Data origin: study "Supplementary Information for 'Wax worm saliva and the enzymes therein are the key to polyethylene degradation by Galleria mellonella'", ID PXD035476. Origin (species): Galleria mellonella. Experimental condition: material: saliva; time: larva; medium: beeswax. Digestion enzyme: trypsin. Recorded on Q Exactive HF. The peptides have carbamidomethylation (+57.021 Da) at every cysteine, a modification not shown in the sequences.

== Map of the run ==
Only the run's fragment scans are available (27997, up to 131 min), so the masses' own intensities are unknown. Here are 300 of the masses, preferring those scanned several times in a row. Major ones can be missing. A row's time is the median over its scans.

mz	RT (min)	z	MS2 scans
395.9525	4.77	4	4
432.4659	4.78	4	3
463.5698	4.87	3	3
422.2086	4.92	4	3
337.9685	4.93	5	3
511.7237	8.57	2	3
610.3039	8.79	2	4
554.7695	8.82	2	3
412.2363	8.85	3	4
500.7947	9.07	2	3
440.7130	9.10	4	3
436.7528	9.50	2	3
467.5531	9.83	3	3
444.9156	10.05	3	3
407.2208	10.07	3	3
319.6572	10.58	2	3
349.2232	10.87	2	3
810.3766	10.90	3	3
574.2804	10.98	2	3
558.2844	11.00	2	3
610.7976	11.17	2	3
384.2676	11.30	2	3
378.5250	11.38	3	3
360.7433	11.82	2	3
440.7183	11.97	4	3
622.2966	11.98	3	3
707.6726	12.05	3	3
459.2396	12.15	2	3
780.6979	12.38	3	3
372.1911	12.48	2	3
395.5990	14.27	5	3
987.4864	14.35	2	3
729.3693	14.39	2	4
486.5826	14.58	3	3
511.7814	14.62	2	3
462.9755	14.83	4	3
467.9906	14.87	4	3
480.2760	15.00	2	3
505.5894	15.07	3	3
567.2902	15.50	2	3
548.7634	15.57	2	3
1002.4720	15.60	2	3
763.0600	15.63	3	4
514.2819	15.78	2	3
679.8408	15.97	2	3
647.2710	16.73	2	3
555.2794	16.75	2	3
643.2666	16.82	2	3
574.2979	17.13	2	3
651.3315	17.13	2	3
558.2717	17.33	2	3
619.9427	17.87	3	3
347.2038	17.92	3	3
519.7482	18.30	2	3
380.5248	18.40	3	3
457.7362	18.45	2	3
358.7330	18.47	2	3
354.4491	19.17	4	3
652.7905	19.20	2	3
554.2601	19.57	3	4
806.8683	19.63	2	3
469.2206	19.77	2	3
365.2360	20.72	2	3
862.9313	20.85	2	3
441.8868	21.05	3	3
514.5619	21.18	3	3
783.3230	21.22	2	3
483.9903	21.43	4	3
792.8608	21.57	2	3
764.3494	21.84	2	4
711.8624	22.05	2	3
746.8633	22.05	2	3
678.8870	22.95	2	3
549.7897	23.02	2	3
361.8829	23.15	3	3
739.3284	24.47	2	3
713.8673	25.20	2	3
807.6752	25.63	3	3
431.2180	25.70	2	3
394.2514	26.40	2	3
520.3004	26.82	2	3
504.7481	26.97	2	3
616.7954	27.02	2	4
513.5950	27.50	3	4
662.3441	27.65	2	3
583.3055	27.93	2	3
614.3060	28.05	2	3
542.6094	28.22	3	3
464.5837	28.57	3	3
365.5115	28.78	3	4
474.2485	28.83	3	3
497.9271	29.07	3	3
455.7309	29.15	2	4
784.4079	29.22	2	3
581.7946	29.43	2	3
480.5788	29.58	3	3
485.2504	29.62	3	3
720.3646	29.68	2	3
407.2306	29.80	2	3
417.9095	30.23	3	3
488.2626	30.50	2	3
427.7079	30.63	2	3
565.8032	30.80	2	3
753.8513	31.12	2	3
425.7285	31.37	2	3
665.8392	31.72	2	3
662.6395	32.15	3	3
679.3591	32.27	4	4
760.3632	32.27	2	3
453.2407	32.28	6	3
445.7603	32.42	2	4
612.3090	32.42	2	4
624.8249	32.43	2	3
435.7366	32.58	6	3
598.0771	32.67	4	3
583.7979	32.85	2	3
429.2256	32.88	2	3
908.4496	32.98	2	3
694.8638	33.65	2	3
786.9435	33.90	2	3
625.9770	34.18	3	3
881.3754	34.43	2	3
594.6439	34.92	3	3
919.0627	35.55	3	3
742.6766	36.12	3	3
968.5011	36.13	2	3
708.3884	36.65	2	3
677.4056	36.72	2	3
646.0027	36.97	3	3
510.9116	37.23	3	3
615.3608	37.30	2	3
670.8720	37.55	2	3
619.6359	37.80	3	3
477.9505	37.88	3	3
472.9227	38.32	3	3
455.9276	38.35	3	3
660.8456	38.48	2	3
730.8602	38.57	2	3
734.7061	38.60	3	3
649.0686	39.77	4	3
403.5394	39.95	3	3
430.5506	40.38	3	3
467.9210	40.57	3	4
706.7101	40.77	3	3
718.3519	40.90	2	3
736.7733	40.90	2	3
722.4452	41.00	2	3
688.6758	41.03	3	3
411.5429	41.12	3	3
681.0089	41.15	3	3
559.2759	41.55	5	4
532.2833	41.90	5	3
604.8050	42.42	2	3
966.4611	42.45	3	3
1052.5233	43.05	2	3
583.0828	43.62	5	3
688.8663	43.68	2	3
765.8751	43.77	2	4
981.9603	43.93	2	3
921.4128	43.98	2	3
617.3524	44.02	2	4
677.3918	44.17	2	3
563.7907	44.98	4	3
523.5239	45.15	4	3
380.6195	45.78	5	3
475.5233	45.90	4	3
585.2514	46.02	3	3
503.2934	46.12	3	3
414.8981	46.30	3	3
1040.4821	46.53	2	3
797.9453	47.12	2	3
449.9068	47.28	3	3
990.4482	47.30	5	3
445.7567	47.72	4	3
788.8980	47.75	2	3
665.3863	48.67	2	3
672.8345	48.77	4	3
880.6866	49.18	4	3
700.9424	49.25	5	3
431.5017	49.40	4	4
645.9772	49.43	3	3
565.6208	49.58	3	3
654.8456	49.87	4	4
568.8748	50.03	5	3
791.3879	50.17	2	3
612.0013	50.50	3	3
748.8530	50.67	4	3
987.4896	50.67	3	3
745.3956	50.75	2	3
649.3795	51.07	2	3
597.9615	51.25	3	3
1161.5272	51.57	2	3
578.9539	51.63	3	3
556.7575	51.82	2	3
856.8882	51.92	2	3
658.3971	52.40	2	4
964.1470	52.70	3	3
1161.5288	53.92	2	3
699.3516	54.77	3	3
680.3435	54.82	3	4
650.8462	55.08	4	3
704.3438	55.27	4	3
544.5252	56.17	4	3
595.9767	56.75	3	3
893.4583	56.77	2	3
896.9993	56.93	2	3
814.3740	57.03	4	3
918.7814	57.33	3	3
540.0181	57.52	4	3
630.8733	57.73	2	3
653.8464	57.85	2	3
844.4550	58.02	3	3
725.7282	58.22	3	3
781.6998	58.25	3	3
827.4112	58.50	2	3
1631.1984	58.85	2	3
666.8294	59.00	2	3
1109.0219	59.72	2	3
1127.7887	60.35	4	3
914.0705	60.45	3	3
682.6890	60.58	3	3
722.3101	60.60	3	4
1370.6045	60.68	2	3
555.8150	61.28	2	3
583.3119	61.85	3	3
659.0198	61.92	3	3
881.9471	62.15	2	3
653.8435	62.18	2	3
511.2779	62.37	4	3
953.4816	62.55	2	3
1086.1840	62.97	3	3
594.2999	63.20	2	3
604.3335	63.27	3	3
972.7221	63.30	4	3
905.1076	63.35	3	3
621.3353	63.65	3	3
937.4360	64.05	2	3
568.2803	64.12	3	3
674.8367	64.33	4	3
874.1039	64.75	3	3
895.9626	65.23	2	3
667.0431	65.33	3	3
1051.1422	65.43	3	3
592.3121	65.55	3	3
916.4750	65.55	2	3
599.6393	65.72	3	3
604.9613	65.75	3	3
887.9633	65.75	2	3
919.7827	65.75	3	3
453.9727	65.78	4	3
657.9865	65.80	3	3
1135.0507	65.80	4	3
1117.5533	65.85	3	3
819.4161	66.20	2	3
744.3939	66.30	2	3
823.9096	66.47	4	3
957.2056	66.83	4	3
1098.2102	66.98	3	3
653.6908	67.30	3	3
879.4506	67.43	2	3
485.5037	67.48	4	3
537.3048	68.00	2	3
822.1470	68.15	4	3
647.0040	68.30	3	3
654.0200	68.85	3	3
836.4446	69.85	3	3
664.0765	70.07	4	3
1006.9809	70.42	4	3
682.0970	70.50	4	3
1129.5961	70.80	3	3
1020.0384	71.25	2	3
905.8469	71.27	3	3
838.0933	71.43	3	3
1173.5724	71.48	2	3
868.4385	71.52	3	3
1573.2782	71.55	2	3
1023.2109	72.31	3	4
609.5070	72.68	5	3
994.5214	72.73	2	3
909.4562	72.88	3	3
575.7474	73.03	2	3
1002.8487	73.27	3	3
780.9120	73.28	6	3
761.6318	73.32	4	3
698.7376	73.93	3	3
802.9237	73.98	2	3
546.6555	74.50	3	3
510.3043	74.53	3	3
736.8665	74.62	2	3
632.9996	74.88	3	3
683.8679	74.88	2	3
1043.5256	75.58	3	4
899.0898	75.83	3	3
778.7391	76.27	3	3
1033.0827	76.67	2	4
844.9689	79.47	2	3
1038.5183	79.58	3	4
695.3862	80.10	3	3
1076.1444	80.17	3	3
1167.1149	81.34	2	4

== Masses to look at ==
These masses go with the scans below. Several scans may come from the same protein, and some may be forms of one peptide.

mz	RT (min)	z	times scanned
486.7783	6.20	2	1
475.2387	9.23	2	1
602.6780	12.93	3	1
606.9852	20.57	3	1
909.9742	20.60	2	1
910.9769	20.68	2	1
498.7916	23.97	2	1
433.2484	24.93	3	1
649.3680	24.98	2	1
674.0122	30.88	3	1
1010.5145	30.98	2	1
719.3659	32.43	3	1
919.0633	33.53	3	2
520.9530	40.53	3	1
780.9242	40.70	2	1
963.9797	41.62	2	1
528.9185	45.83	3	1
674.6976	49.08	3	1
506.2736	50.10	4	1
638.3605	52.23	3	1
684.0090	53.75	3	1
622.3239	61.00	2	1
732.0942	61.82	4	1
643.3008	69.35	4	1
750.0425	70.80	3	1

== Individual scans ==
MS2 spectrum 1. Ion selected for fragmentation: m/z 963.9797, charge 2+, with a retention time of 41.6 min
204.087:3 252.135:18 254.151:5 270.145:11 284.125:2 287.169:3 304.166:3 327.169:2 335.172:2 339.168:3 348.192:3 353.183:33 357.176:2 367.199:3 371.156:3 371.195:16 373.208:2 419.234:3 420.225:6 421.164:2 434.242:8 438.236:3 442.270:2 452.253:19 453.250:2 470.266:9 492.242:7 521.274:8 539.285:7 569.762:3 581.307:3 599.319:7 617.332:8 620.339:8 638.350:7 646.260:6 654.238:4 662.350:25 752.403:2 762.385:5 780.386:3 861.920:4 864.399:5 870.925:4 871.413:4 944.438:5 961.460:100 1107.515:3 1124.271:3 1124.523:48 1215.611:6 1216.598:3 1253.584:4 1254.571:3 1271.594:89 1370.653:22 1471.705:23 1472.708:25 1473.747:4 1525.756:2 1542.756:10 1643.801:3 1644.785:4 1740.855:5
Assigned peaks: 304.166 [y2], 492.242 [y4], 662.350 [y6], 864.399 [y8], 961.460 [y9], 1124.523 [y10], 1271.594 [y11], 1370.653 [y12], 1471.705 [y13], 1542.756 [y14], 1643.801 [y15], 1740.855 [y16], 870.925 [y16 2+], 944.438 [y9-NH3], 1107.515 [y10-NH3], 1253.584 [y11-H2O], 1254.571 [y11-NH3], 861.920 [y16-H2O 2+], 367.199 [b4-H2O], 438.236 [b5-H2O], 539.285 [b6-H2O], 638.350 [b7-H2O], 252.135 [int. PTA-H2O], 270.145 [int. PTA], 348.192 [int. TVF], 371.156 [int. PSDA], 371.195 [int. PTAT], 373.208 [int. TATV], 617.332 [int. PTATVF], 1472.708 [y13 isotope]
Match: SVPTATVFYPSDAVSTER [99%]
From: transketolase (LOC113520342, A0A6J1X5I7)

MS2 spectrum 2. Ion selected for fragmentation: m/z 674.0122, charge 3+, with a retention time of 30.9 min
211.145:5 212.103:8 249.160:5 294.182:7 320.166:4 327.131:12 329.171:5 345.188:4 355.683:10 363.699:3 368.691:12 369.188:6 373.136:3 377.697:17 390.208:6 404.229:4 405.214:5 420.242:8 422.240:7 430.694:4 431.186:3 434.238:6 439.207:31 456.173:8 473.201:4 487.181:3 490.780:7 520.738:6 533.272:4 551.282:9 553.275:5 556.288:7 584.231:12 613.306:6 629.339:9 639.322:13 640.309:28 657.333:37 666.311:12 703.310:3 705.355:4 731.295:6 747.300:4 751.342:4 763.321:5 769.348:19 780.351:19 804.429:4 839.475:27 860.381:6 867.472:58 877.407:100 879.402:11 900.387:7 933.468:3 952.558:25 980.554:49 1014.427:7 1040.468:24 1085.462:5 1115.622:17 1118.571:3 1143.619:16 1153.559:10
Assigned peaks: 294.182 [y2], 422.240 [y3], 551.282 [y4], 666.311 [y5], 780.351 [y6], 877.407 [y7], 439.207 [y7 2+], 1040.468 [y8], 520.738 [y8 2+], 1153.559 [y9], 345.188 [b3], 556.288 [b5], 657.333 [b6], 329.171 [b6 2+], 377.697 [b7 2+], 867.472 [b8], 434.238 [b8 2+], 980.554 [b9], 490.780 [b9 2+], 1143.619 [b10], 404.229 [y3-H2O], 405.214 [y3-NH3], 533.272 [y4-H2O], 763.321 [y6-NH3], 860.381 [y7-NH3], 430.694 [y7-NH3 2+], 639.322 [b6-H2O], 640.309 [b6-NH3], 320.166 [b6-H2O 2+], 368.691 [b7-H2O 2+], 369.188 [b7-NH3 2+], 629.339 [a6], 839.475 [a8], 952.558 [a9], 1115.622 [a10], 211.145 [int. PI], 212.103 [int. PN], 327.131 [int. PND], 373.136 [int. DEQ], 456.173 [int. PNDE], 487.181 [int. NDEQ], 584.231 [int. PNDEQ]
Match: TSRPNTPILYPNDEQFK [99%]
From: transketolase (LOC113520342, A0A6J1X5I7)
Likely also present: IGKEYNVEANMESYTNR (3+), giving 390.208 [y3], 553.275 [y4], 705.355 [b6], 769.348 [y6], 804.429 [b7], 900.387 [y7], 933.468 [b8], 1014.427 [y8]

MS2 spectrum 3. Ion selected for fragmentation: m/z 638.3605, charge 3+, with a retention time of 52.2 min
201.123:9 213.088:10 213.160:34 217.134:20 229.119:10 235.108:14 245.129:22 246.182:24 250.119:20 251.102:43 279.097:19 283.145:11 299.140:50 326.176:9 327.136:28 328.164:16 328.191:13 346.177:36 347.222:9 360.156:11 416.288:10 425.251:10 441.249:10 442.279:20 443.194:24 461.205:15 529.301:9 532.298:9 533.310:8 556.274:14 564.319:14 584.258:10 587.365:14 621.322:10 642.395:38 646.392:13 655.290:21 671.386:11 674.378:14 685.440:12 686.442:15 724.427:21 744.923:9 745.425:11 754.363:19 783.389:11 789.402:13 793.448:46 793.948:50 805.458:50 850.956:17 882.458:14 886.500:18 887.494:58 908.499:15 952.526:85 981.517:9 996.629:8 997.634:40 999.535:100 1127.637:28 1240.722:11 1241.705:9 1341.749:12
Assigned peaks: 246.182 [y2], 416.288 [y4], 674.378 [y6], 789.402 [y7], 999.535 [y9], 1127.637 [y10], 564.319 [y10 2+], 1240.722 [y11], 1341.749 [y12], 671.386 [y12 2+], 744.923 [y13 2+], 793.448 [y14 2+], 529.301 [y14 3+], 850.956 [y15 2+], 213.160 [b2], 328.191 [b3], 981.517 [y9-H2O], 328.164 [int. PFT-H2O], 346.177 [int. PFT], 360.156 [int. DPF], 461.205 [int. DPFT], 584.258 [int. PLDEE], 745.425 [y13 2+ isotope], 793.948 [y14 2+ isotope]
Match: VLDPFTIKPLDEEAVVK [99%]
From: transketolase (LOC113520342, A0A6J1X5I7)

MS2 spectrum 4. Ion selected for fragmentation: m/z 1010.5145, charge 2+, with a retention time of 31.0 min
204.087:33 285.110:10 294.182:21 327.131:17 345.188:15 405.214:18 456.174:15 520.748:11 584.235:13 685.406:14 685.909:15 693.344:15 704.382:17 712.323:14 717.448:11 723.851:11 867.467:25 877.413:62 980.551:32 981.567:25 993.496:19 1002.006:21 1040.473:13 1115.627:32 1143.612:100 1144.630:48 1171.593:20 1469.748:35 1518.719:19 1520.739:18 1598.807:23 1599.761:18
Same neutral mass as scan 2, in a different charge state and at about the same time. Recurring here: scan 2's b3, b8, b9, b10, y2, y7, y8 and y8 2+.
Assigned peaks: 294.182 [y2], 877.413 [y7], 1040.473 [y8], 520.748 [y8 2+], 345.188 [b3], 867.467 [b8], 980.551 [b9], 1143.612 [b10], 1469.748 [b13], 1598.807 [b14], 405.214 [y3-NH3], 1115.627 [a10], 1002.006 [precursor-NH3 2+], 327.131 [int. PND], 456.174 [int. PNDE], 584.235 [int. PNDEQ]
Match: TSRPNTPILYPNDEQFK [90%]
From: transketolase (LOC113520342, A0A6J1X5I7)

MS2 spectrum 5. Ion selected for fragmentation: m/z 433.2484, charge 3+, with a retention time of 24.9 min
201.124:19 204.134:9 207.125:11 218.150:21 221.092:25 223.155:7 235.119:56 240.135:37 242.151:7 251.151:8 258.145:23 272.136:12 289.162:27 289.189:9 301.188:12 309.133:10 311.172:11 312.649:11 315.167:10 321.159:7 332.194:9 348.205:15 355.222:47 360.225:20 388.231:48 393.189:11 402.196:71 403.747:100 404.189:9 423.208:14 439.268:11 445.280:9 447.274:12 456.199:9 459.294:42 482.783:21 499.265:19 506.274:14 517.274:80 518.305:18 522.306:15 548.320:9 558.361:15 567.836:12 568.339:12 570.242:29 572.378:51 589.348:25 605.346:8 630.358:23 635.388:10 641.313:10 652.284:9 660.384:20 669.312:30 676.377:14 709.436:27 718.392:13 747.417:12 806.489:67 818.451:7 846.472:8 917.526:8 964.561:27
Assigned peaks: 218.150 [y2], 289.189 [y3], 360.225 [y4], 459.294 [y5], 572.378 [y6], 709.436 [y7], 355.222 [y7 2+], 806.489 [y8], 403.747 [y8 2+], 439.268 [y9 2+], 964.561 [y10], 482.783 [y10 2+], 567.836 [y12 2+], 221.092 [b2], 201.124 [y2-NH3], 240.135 [int. GIS-H2O], 242.151 [int. VAA], 258.145 [int. GIS], 348.205 [int. PHI], 393.189 [int. SAPH], 447.274 [int. PHIV], 589.348 [int. PHIVAA], 568.339 [y12 2+ isotope]
Match: YGISAPHIVAAAK [99%]
From: transketolase (LOC113520342, A0A6J1X5I7)

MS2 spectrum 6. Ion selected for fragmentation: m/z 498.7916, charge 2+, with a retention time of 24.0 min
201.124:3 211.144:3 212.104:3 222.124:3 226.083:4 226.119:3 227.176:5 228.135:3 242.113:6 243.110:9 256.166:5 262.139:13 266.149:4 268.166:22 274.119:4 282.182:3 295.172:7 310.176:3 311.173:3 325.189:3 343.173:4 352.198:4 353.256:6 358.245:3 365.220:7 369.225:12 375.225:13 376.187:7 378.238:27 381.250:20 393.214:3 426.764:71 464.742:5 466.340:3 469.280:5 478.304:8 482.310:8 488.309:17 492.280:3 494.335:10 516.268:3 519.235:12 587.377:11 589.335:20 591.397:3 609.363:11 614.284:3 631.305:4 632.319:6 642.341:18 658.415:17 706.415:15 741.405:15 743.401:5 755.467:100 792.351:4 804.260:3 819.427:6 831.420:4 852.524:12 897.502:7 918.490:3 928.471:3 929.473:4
Assigned peaks: 262.139 [y2], 375.225 [y3], 488.309 [y4], 587.377 [y5], 658.415 [y6], 755.467 [y7], 378.238 [y7 2+], 852.524 [y8], 426.764 [y8 2+], 242.113 [b3], 227.176 [int. LL], 266.149 [int. PPA], 268.166 [int. PAV], 365.220 [int. PPAV], 381.250 [int. PAVL], 478.304 [int. PPAVL], 494.335 [int. PAVLL], 609.363 [int. PAVLLD]
Match: SGPPAVLLDK [99%]
From: transketolase (LOC113520342, A0A6J1X5I7)

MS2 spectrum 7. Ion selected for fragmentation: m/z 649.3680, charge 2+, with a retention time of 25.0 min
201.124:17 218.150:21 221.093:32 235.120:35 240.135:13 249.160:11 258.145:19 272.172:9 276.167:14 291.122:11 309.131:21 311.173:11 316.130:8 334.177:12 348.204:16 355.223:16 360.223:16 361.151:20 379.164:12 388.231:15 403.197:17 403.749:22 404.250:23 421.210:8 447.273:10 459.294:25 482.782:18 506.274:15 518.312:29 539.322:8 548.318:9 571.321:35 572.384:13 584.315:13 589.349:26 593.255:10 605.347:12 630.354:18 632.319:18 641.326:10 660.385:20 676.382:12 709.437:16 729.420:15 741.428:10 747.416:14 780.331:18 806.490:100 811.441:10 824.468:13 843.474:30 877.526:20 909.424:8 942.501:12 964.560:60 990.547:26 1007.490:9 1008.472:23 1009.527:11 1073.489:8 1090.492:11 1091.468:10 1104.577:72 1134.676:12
The same neutral mass as scan 5, at another charge and at about the same time. The peaks in common include scan 5's y5, y6, y7, y7 2+, y8, y8 2+, y10 and y10 2+.
Assigned peaks: 218.150 [y2], 360.223 [y4], 459.294 [y5], 572.384 [y6], 709.437 [y7], 355.223 [y7 2+], 806.490 [y8], 403.749 [y8 2+], 877.526 [y9], 964.560 [y10], 482.782 [y10 2+], 539.322 [y11 2+], 1134.676 [y12], 221.093 [b2], 334.177 [b3], 421.210 [b4], 201.124 [y2-NH3], 403.197 [b4-H2O], 240.135 [int. GIS-H2O], 258.145 [int. GIS], 348.204 [int. PHI], 447.273 [int. PHIV], 518.312 [int. PHIVA], 589.349 [int. PHIVAA]
Match: YGISAPHIVAAAK [99%]
From: transketolase (LOC113520342, A0A6J1X5I7)

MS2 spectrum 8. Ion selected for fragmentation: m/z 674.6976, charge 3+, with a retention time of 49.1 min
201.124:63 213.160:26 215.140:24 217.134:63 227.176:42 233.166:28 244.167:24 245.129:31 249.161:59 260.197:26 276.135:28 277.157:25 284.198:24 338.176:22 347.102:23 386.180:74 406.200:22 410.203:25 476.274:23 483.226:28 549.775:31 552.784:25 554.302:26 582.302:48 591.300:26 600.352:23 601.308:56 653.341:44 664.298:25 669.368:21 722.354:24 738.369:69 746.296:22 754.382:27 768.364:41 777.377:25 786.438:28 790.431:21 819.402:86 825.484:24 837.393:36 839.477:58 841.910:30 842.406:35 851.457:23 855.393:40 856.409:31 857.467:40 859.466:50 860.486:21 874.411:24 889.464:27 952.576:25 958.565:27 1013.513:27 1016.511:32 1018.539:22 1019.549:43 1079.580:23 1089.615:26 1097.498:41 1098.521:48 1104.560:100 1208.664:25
Assigned peaks: 1098.521 [y10], 549.775 [y10 2+], 276.135 [b3]
Match: AFGLHSLVVDGHDVSELVK [60%]
From: transketolase (LOC113520342, A0A6J1X5I7), if the peptide is right

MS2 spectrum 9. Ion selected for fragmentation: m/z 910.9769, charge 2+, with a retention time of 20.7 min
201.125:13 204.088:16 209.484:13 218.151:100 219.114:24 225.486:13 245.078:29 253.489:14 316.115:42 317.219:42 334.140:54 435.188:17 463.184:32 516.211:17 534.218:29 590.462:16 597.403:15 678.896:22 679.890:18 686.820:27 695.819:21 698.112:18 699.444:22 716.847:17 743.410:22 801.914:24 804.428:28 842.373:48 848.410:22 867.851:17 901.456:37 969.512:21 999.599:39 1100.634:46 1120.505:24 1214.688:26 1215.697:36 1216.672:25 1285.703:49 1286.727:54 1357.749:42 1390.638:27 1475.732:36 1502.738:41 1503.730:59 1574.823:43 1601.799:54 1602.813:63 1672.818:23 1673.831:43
Assigned peaks: 218.151 [y2], 317.219 [y3], 699.444 [y7], 999.599 [y10], 1100.634 [y11], 1214.688 [y12], 678.896 [y14 2+], 743.410 [y15 2+], 219.114 [b2], 334.140 [b3], 463.184 [b4], 534.218 [b5], 1120.505 [b11], 1502.738 [b15], 1601.799 [b16], 1672.818 [b17], 201.125 [y2-NH3], 516.211 [b5-H2O], 686.820 [b14-NH3 2+], 435.188 [a4], 901.456 [precursor-NH3 2+], 245.078 [int. DE], 316.115 [int. DEA], 1215.697 [y12 isotope], 1503.730 [b15 isotope], 1602.813 [b16 isotope], 1673.831 [b17 isotope]
Match: AFDEAANTSGRPTAIVAK picked at isotope +2 [99%]
From: transketolase (LOC113520342, A0A6J1X5I7)

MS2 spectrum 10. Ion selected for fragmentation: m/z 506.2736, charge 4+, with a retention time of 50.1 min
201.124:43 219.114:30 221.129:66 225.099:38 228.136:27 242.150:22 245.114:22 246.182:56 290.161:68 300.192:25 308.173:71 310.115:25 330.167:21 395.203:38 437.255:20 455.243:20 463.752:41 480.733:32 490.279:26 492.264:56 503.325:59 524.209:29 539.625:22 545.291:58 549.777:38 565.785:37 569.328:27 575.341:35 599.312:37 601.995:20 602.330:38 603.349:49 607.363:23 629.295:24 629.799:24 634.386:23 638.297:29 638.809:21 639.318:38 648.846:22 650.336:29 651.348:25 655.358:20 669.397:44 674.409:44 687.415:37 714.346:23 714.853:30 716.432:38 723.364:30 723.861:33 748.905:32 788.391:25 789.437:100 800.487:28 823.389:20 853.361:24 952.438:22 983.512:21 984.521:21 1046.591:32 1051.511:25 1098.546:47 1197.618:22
Assigned peaks: 246.182 [y2], 575.341 [y5], 674.409 [y6], 789.437 [y7], 463.752 [y8 2+], 983.512 [y9], 492.264 [y9 2+], 1098.546 [y10], 549.777 [y10 2+], 1197.618 [y11], 599.312 [y11 2+], 648.846 [y12 2+], 748.905 [y14 2+], 545.291 [y15 3+], 601.995 [y17 3+], 219.114 [b2], 455.243 [y8-NH3 2+], 300.192 [int. SLV], 308.173 [int. GLH], 310.115 [int. DGH], 330.167 [int. SEL], 395.203 [int. GLHS], 437.255 [int. HSLV], 602.330 [y17 3+ isotope], 984.521 [y9 isotope]
Match: AFGLHSLVVDGHDVSELVK [99%]
From: transketolase (LOC113520342, A0A6J1X5I7)

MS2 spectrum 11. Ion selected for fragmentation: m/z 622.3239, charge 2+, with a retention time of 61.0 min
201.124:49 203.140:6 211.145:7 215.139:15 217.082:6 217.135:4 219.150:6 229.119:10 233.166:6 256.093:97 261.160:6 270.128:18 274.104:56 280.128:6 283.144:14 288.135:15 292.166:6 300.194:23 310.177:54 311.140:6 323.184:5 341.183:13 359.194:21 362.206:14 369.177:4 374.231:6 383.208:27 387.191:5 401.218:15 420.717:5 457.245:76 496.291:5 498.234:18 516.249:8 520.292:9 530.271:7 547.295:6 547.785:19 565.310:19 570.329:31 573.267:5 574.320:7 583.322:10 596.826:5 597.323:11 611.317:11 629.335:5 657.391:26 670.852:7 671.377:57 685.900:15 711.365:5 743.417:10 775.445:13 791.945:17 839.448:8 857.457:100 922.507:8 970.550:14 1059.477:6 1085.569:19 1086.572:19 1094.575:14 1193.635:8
Assigned peaks: 310.177 [y2], 457.245 [y3], 570.329 [y4], 671.377 [y5], 857.457 [y6], 970.550 [y7], 1085.569 [y8], 274.104 [b3], 387.191 [b4], 573.267 [b5], 292.166 [y2-H2O], 839.448 [y6-H2O], 420.717 [y6-NH3 2+], 256.093 [b3-H2O], 369.177 [b4-H2O], 359.194 [a4], 201.124 [int. DI-CO], 215.139 [int. TI], 217.082 [int. TD], 229.119 [int. DI], 233.166 [int. IF-CO], 261.160 [int. IF], 283.144 [int. FY-CO], 288.135 [int. WT], 311.140 [int. FY], 362.206 [int. TIF], 383.208 [int. IWT-H2O], 401.218 [int. IWT], 516.249 [int. TDIW], 1086.572 [y8 isotope]
Match: GTDIWTIFYK [99%]
From: Ommochrome-binding protein-like (LOC113509351, A0A6J1W702)

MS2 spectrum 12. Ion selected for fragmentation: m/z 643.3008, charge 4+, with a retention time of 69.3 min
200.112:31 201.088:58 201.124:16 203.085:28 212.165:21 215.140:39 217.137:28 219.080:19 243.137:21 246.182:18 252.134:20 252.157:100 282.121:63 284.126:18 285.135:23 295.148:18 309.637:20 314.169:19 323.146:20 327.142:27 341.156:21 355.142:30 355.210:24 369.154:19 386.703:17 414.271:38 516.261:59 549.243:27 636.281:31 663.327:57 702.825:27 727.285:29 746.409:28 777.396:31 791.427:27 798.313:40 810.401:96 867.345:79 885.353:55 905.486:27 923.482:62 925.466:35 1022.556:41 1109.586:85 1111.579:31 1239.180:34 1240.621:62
Assigned peaks: 516.261 [y4], 663.327 [y5], 810.401 [y6], 923.482 [y7], 1022.556 [y8], 1109.586 [y9], 1240.621 [y10], 777.396 [y13 2+], 282.121 [b3], 284.126 [b6 2+], 727.285 [b7], 798.313 [b8], 885.353 [b9], 549.243 [b6-H2O], 355.142 [b7-H2O 2+], 867.345 [b9-H2O], 201.088 [int. AE], 203.085 [int. MA], 215.140 [int. EI-CO], 219.080 [int. SM], 243.137 [int. EI], 285.135 [int. FH], 314.169 [int. AEI]
Match: SGHPTSCASMAEIMSVLFFHTMK picked at isotope +1 [99%]
From: transketolase (LOC113520342, A0A6J1X5I7)

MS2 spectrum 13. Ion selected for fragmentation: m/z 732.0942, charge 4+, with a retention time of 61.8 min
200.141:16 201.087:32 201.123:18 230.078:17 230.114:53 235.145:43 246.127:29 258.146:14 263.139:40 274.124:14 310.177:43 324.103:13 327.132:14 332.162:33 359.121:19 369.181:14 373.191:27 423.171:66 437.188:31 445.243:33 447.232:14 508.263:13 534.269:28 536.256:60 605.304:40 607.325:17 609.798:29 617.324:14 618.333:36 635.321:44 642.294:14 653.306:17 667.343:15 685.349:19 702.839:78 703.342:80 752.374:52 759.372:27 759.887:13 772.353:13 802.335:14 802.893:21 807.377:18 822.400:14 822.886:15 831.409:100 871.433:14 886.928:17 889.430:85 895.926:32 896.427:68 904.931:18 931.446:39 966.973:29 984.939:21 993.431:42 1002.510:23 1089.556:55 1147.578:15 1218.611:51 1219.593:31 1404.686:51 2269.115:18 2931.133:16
Assigned peaks: 310.177 [y2], 447.232 [y3], 534.269 [y4], 605.304 [y5], 752.374 [y6], 889.430 [y7], 1002.510 [y8], 1089.556 [y9], 1218.611 [y10], 609.798 [y10 2+], 1404.686 [y11], 702.839 [y11 2+], 759.372 [y12 2+], 802.893 [y13 2+], 831.409 [y14 2+], 895.926 [y15 2+], 931.446 [y16 2+], 966.973 [y17 2+], 263.139 [b2], 423.171 [b3], 536.256 [b4], 635.321 [b5], 807.377 [b7], 993.431 [b9], 871.433 [y7-H2O], 822.400 [y14-H2O 2+], 822.886 [y14-NH3 2+], 886.928 [y15-H2O 2+], 235.145 [a2], 607.325 [a5], 201.087 [int. EA], 201.123 [int. SI], 230.078 [int. GDG], 246.127 [int. CL-CO], 258.146 [int. GSI], 274.124 [int. CL], 324.103 [int. YC], 359.121 [int. GDGE], 373.191 [int. CLV], 437.188 [int. YCL], 703.342 [y11 2+ isotope], 896.427 [y15 2+ isotope]
Match: VYCLVGDGEAAEGSIWESLHFASHYK [99%]
From: transketolase (LOC113520342, A0A6J1X5I7)

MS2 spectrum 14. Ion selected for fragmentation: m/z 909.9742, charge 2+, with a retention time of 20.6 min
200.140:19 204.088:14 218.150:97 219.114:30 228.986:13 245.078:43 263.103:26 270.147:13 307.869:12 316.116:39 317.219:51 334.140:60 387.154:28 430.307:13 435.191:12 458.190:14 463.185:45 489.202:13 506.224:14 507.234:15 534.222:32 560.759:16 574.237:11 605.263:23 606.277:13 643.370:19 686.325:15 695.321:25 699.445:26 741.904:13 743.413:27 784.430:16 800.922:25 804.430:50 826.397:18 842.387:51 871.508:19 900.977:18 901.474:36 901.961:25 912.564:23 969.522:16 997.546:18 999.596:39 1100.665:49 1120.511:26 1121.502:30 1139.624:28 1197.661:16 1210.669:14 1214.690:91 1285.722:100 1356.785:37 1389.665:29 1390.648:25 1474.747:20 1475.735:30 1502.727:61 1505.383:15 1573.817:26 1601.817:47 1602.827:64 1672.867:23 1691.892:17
Assigned peaks: 218.150 [y2], 317.219 [y3], 430.307 [y4], 699.445 [y7], 912.564 [y9], 999.596 [y10], 1100.665 [y11], 1214.690 [y12], 1285.722 [y13], 643.370 [y13 2+], 1356.785 [y14], 743.413 [y15 2+], 800.922 [y16 2+], 219.114 [b2], 334.140 [b3], 463.185 [b4], 534.222 [b5], 605.263 [b6], 1120.511 [b11], 560.759 [b11 2+], 1389.665 [b14], 695.321 [b14 2+], 1502.727 [b15], 1601.817 [b16], 1672.867 [b17], 200.140 [y2-H2O], 1197.661 [y12-NH3], 686.325 [b14-H2O 2+], 435.191 [a4], 506.224 [a5], 900.977 [precursor-H2O 2+], 901.474 [precursor-NH3 2+], 245.078 [int. DE], 263.103 [int. FD], 270.147 [int. PTA], 316.116 [int. DEA], 387.154 [int. DEAA], 1602.827 [b16 isotope]
Match: AFDEAANTSGRPTAIVAK [99%]
From: transketolase (LOC113520342, A0A6J1X5I7)

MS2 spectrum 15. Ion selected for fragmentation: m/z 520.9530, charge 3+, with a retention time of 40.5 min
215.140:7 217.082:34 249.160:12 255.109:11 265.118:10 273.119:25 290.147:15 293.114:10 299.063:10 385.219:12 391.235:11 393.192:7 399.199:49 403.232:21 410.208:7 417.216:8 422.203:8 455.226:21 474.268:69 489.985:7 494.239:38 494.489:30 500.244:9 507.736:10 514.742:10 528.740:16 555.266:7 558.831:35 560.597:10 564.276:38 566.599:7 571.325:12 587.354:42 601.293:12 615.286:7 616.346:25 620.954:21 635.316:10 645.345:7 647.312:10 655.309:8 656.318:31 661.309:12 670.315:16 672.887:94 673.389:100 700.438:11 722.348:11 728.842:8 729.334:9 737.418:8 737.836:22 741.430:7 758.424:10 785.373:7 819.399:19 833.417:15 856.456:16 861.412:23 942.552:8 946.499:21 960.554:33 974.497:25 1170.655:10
Assigned peaks: 290.147 [y2], 403.232 [y3], 474.268 [y4], 587.354 [y5], 700.438 [y6], 960.554 [y8], 558.831 [y9 2+], 616.346 [y10 2+], 672.887 [y11 2+], 217.082 [b2], 601.293 [b5], 861.412 [b7], 974.497 [b8], 273.119 [y2-NH3], 385.219 [y3-H2O], 942.552 [y8-H2O], 422.203 [b7-H2O 2+], 833.417 [a7], 946.499 [a8], 673.389 [y11 2+ isotope]
Match: SELDRPYLLAIDR [99%]
From: Ommochrome-binding protein-like (LOC113509351, A0A6J1W702)

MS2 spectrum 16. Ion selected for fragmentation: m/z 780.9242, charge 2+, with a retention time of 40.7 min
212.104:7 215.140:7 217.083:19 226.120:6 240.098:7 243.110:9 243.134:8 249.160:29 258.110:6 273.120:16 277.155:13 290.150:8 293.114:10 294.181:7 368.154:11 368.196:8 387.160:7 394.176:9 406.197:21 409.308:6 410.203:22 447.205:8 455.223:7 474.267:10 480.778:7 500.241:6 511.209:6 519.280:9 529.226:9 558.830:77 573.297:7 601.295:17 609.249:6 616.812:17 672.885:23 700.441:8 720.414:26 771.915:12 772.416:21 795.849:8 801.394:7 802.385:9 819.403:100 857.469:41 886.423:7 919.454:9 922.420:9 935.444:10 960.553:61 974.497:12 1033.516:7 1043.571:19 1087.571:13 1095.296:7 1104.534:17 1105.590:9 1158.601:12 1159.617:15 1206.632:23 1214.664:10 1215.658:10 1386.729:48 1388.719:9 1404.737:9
Same neutral mass as scan 15, at another charge and at about the same time. Shared peaks include scan 15's b5, b8, y2, y4, y6, y8, y9 2+ and y11 2+.
Assigned peaks: 290.150 [y2], 474.267 [y4], 700.441 [y6], 960.553 [y8], 480.778 [y8 2+], 558.830 [y9 2+], 672.885 [y11 2+], 217.083 [b2], 601.295 [b5], 974.497 [b8], 1087.571 [b9], 1386.729 [b12], 273.120 [y2-NH3], 1214.664 [y10-NH3], 573.297 [a5], 771.915 [precursor-H2O 2+], 772.416 [precursor-NH3 2+], 1215.658 [y10-NH3 isotope]
Match: SELDRPYLLAIDR [99%]
From: Ommochrome-binding protein-like (LOC113509351, A0A6J1W702)

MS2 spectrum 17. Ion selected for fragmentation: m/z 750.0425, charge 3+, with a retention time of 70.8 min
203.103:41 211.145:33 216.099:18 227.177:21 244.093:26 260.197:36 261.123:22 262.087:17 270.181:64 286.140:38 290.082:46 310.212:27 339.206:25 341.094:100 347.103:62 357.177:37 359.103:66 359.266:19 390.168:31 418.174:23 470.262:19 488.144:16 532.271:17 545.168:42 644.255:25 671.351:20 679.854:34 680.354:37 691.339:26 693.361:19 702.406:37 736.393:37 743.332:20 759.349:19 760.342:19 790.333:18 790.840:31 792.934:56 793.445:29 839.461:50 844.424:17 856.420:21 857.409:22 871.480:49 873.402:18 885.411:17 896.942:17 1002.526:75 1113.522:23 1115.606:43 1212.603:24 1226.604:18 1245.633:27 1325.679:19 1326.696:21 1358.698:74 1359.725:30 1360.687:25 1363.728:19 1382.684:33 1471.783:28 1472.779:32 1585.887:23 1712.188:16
Assigned peaks: 260.197 [y2], 359.266 [y3], 702.406 [y6], 839.461 [y7], 1002.526 [y8], 1115.606 [y9], 1358.698 [y11], 679.854 [y11 2+], 1471.783 [y12], 736.393 [y12 2+], 792.934 [y13 2+], 359.103 [b3-H2O], 488.144 [b4-H2O], 545.168 [b5-H2O], 270.181 [int. GVI], 286.140 [int. EGV], 347.103 [int. CEG], 357.177 [int. INE], 470.262 [int. IINE], 680.354 [y11 2+ isotope], 1472.779 [y12 isotope]
Match: ESCEGVIINEIYHDVEVLK picked at isotope +2 [99%]
From: Ommochrome-binding protein-like (LOC113509351, A0A6J1W702)

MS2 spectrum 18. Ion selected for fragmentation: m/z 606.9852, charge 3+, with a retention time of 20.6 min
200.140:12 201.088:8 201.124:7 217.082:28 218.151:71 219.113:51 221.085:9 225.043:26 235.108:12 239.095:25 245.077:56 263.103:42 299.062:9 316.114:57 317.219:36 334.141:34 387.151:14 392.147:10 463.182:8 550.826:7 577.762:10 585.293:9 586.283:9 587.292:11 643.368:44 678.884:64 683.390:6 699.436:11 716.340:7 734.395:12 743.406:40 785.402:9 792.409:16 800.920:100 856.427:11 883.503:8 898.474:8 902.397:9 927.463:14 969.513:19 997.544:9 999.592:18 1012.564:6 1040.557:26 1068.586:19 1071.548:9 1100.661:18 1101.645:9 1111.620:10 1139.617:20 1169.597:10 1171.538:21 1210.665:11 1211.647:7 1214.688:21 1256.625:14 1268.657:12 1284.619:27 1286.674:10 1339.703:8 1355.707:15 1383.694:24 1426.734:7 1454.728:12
The same neutral mass as scan 14, in a different charge state and at about the same time. Shared peaks include that scan's y2, y3, y7, y10, y12, y13 2+, y15 2+ and y16 2+.
Assigned peaks: 218.151 [y2], 317.219 [y3], 699.436 [y7], 999.592 [y10], 550.826 [y11 2+], 1214.688 [y12], 643.368 [y13 2+], 678.884 [y14 2+], 743.406 [y15 2+], 800.920 [y16 2+], 219.113 [b2], 334.141 [b3], 463.182 [b4], 200.140 [y2-H2O], 201.124 [y2-NH3], 734.395 [y15-H2O 2+], 201.088 [int. EA], 217.082 [int. DE-CO], 235.108 [int. FD-CO], 245.077 [int. DE], 263.103 [int. FD], 316.114 [int. DEA], 387.151 [int. DEAA], 392.147 [int. FDE]
Match: AFDEAANTSGRPTAIVAK [99%]
From: transketolase (LOC113520342, A0A6J1X5I7)

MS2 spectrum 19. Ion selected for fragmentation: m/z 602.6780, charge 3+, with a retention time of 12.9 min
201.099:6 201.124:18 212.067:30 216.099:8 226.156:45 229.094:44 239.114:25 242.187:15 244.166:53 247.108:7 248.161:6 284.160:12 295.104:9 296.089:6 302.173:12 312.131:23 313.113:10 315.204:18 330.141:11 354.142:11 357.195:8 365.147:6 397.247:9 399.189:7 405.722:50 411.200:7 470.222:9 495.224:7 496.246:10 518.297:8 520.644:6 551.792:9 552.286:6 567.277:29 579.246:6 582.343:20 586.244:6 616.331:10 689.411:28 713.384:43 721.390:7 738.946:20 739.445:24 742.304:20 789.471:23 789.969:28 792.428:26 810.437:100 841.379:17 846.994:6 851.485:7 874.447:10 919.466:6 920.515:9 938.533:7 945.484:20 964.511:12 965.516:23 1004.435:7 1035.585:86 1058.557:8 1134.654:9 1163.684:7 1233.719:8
Assigned peaks: 244.166 [y2], 315.204 [y3], 616.331 [y6], 713.384 [y7], 357.195 [y7 2+], 810.437 [y8], 405.722 [y8 2+], 938.533 [y9], 1035.585 [y10], 518.297 [y10 2+], 1163.684 [y11], 582.343 [y11 2+], 689.411 [y13 2+], 738.946 [y14 2+], 789.471 [y15 2+], 229.094 [b2], 330.141 [b3], 226.156 [y2-H2O], 792.428 [y8-H2O], 920.515 [y9-H2O], 212.067 [b2-NH3], 312.131 [b3-H2O], 313.113 [b3-NH3], 411.200 [b4-H2O], 201.099 [a2], 201.124 [int. TV], 216.099 [int. NT], 242.187 [int. LK], 284.160 [int. TVT-H2O], 302.173 [int. TVT], 399.189 [int. PTAE], 567.277 [int. PPTAEA], 739.445 [y14 2+ isotope], 789.969 [y15 2+ isotope]
Match: NNTVTLKPKPPTAEAPK [99%]
From: transketolase (LOC113520342, A0A6J1X5I7)

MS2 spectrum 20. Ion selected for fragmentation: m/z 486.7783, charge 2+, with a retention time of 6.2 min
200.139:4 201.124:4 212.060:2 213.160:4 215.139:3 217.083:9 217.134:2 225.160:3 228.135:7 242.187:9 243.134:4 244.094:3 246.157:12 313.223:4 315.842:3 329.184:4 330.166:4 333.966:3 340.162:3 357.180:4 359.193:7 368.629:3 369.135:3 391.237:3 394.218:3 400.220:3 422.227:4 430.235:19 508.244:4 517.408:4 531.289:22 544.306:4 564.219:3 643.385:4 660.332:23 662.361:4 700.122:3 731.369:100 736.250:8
Assigned peaks: 246.157 [y2], 531.289 [y5], 660.332 [y6], 731.369 [y7], 430.235 [y8 2+], 242.187 [b2], 313.223 [b3], 357.180 [y7-H2O 2+], 225.160 [b2-NH3], 200.139 [int. KA], 329.184 [int. KAE]
Match: LKAEGVEAR [99%]
From: transketolase (LOC113520342, A0A6J1X5I7)

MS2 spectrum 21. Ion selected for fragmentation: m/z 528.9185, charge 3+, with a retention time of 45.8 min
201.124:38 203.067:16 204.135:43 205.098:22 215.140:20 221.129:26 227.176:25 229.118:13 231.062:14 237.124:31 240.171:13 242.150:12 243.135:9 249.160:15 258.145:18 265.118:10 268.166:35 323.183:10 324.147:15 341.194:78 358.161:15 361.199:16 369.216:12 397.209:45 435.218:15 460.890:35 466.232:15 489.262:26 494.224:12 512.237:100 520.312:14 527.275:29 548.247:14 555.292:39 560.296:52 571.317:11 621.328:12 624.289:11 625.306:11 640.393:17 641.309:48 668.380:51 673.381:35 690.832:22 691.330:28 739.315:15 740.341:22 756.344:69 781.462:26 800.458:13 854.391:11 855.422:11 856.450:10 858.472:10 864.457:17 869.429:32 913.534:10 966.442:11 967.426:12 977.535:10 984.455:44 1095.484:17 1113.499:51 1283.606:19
Assigned peaks: 204.135 [y2], 341.194 [y3], 527.275 [y4], 756.344 [y6], 869.429 [y7], 435.218 [y7 2+], 984.455 [y8], 1113.499 [y9], 1283.606 [y11], 690.832 [y12 2+], 460.890 [y12 3+], 205.098 [b2], 323.183 [y3-H2O], 624.289 [y5-NH3], 739.315 [y6-NH3], 966.442 [y8-H2O], 967.426 [y8-NH3], 1095.484 [y9-H2O], 548.247 [y9-H2O 2+], 268.166 [int. PGI], 358.161 [int. IED], 397.209 [int. PGIE], 512.237 [int. PGIED], 691.330 [y12 2+ isotope]
Match: GFPGIEDLDNWHGK [90%]
From: transketolase (LOC113520342, A0A6J1X5I7)

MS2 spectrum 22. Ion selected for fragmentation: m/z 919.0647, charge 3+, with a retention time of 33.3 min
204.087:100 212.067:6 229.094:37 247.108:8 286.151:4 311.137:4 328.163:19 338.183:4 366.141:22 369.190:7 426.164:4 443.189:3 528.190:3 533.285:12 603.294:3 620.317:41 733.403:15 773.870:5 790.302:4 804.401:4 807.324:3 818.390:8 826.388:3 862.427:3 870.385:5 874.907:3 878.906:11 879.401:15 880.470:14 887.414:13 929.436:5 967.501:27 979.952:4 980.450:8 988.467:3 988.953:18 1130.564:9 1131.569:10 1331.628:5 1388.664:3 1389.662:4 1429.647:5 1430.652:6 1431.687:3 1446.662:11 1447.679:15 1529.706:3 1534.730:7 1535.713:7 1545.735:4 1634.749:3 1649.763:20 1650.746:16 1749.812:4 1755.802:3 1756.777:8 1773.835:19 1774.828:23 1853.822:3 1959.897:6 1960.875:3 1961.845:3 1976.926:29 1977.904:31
Assigned peaks: no assignments
Match: unassigned

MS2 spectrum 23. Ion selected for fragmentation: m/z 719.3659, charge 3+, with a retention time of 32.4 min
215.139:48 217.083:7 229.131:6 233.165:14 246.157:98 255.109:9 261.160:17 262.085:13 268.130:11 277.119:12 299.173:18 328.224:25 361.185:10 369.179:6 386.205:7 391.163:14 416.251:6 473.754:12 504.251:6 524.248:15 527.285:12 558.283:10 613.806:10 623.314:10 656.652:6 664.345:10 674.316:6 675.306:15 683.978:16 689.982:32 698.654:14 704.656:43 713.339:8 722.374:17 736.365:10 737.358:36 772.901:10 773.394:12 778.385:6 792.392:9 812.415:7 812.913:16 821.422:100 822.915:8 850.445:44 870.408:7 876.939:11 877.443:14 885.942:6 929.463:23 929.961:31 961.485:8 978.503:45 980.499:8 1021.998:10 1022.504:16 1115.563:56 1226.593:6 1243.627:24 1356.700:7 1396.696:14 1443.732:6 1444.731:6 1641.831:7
Assigned peaks: 246.157 [y2], 361.185 [y3], 524.248 [y4], 623.314 [y5], 737.358 [y6], 369.179 [y6 2+], 850.445 [y7], 978.503 [y8], 1115.563 [y9], 558.283 [y9 2+], 1243.627 [y10], 1356.700 [y11], 1443.732 [y12], 722.374 [y12 2+], 772.901 [y13 2+], 1641.831 [y14], 821.422 [y14 2+], 885.942 [y15 2+], 929.463 [y16 2+], 1021.998 [y18 2+], 299.173 [b3], 386.205 [b4], 713.339 [b7], 229.131 [y2-NH3], 961.485 [y8-NH3], 1226.593 [y10-NH3], 613.806 [y10-NH3 2+], 812.415 [y14-H2O 2+], 812.913 [y14-NH3 2+], 876.939 [y15-H2O 2+], 877.443 [y15-NH3 2+], 217.083 [int. SE], 527.285 [int. PTSLQ], 664.345 [int. PTSLQH], 929.961 [y16 2+ isotope], 1022.504 [y18 2+ isotope], 1444.731 [y12 isotope]
Match: LGQSEPTSLQHQLNVYDAR [99%]
From: transketolase (LOC113520342, A0A6J1X5I7)

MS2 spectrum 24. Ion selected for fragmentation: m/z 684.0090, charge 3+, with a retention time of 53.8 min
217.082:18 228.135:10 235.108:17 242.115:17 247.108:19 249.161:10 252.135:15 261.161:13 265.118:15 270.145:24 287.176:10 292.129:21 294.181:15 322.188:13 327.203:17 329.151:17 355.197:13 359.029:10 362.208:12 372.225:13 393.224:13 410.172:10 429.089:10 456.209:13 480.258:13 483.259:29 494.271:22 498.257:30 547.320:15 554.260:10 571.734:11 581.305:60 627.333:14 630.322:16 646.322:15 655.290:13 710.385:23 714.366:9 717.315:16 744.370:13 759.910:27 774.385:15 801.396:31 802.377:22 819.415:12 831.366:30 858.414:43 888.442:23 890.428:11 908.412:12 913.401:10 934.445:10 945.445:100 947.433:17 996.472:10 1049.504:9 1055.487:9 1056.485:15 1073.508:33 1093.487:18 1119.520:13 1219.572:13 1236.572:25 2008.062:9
Assigned peaks: 322.188 [y2], 393.224 [y3], 494.271 [y4], 581.305 [y5], 744.370 [y6], 801.396 [y7], 858.414 [y8], 945.445 [y9], 1073.508 [y10], 1236.572 [y11], 1055.487 [y10-H2O], 1056.485 [y10-NH3], 802.377 [y15-H2O 2+], 242.115 [int. PSG], 355.197 [int. PSGL], 483.259 [int. PSGLQ], 646.322 [int. PSGLQY]
Match: ALFPSGLQYQSGGYSTAFR [75%]

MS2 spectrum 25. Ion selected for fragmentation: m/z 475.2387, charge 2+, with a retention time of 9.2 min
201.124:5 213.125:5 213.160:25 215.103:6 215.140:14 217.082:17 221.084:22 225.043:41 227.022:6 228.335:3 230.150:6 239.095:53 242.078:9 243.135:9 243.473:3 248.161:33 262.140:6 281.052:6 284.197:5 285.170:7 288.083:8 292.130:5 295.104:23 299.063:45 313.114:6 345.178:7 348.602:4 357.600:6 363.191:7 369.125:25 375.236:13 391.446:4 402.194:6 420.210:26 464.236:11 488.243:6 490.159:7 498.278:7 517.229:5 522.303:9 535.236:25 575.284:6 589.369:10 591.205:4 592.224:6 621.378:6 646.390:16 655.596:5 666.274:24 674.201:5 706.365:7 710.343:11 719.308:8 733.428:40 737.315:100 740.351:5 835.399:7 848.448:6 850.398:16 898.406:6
Assigned peaks: 248.161 [y2], 363.191 [y3], 420.210 [y4], 535.236 [y5], 666.274 [y6], 737.315 [y7], 850.398 [y8], 213.160 [b2], 284.197 [b3], 230.150 [y2-H2O], 345.178 [y3-H2O], 517.229 [y5-H2O], 719.308 [y7-H2O], 288.083 [int. DGD]
Match: VIAMDGDTK [99%]
From: transketolase (LOC113520342, A0A6J1X5I7)
Likely also present: TDSGLTVTR (2+), giving 217.082 [b2], 375.236 [y3], 589.369 [y5], 646.390 [y6], 848.448 [y8]

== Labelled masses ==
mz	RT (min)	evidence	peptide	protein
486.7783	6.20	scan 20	LKAEGVEAR	transketolase (A0A6J1X5I7)
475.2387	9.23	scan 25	VIAMDGDTK	transketolase (A0A6J1X5I7)
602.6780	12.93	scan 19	NNTVTLKPKPPTAEAPK	transketolase (A0A6J1X5I7)
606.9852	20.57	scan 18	AFDEAANTSGRPTAIVAK	transketolase (A0A6J1X5I7)
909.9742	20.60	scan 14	AFDEAANTSGRPTAIVAK	transketolase (A0A6J1X5I7)
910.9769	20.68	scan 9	AFDEAANTSGRPTAIVAK picked at isotope +2	transketolase (A0A6J1X5I7)
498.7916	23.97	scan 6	SGPPAVLLDK	transketolase (A0A6J1X5I7)
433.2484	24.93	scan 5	YGISAPHIVAAAK	transketolase (A0A6J1X5I7)
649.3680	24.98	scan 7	YGISAPHIVAAAK	transketolase (A0A6J1X5I7)
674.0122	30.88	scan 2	TSRPNTPILYPNDEQFK	transketolase (A0A6J1X5I7)
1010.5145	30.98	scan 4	TSRPNTPILYPNDEQFK	transketolase (A0A6J1X5I7)
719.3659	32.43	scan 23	LGQSEPTSLQHQLNVYDAR	transketolase (A0A6J1X5I7)
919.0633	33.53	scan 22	unknown	-
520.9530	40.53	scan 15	SELDRPYLLAIDR	Ommochrome-binding protein-like (A0A6J1W702)
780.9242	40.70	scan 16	SELDRPYLLAIDR	Ommochrome-binding protein-like (A0A6J1W702)
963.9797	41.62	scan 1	SVPTATVFYPSDAVSTER	transketolase (A0A6J1X5I7)
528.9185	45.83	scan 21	GFPGIEDLDNWHGK	transketolase (A0A6J1X5I7)
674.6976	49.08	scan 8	AFGLHSLVVDGHDVSELVK (uncertain)	transketolase (A0A6J1X5I7), if the peptide is right
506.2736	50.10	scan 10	AFGLHSLVVDGHDVSELVK	transketolase (A0A6J1X5I7)
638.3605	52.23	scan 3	VLDPFTIKPLDEEAVVK	transketolase (A0A6J1X5I7)
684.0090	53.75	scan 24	ALFPSGLQYQSGGYSTAFR (uncertain)	-
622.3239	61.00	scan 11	GTDIWTIFYK	Ommochrome-binding protein-like (A0A6J1W702)
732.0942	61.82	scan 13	VYCLVGDGEAAEGSIWESLHFASHYK	transketolase (A0A6J1X5I7)
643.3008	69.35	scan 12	SGHPTSCASMAEIMSVLFFHTMK picked at isotope +1	transketolase (A0A6J1X5I7)
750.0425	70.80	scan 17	ESCEGVIINEIYHDVEVLK picked at isotope +2	Ommochrome-binding protein-like (A0A6J1W702)

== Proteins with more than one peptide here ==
- Scans 1, 2, 3, 4, 5, 6, 7, 9, 10, 12, 13, 14, 18, 19, 20, 21, 23 and 25: 14 peptides of transketolase (LOC113520342, A0A6J1X5I7). These scans cover residues 32-54, 146-171, 184-202, 205-241, 247-260, 279-295, 335-343, 439-456, 472-488, 522-547 and 595-617 of its 622 residues. Scan 8 may belong here too.
- Scans 11, 15, 16 and 17: 3 peptides of Ommochrome-binding protein-like (LOC113509351, A0A6J1W702). These scans cover residues 38-69 and 145-154 of its 294 residues.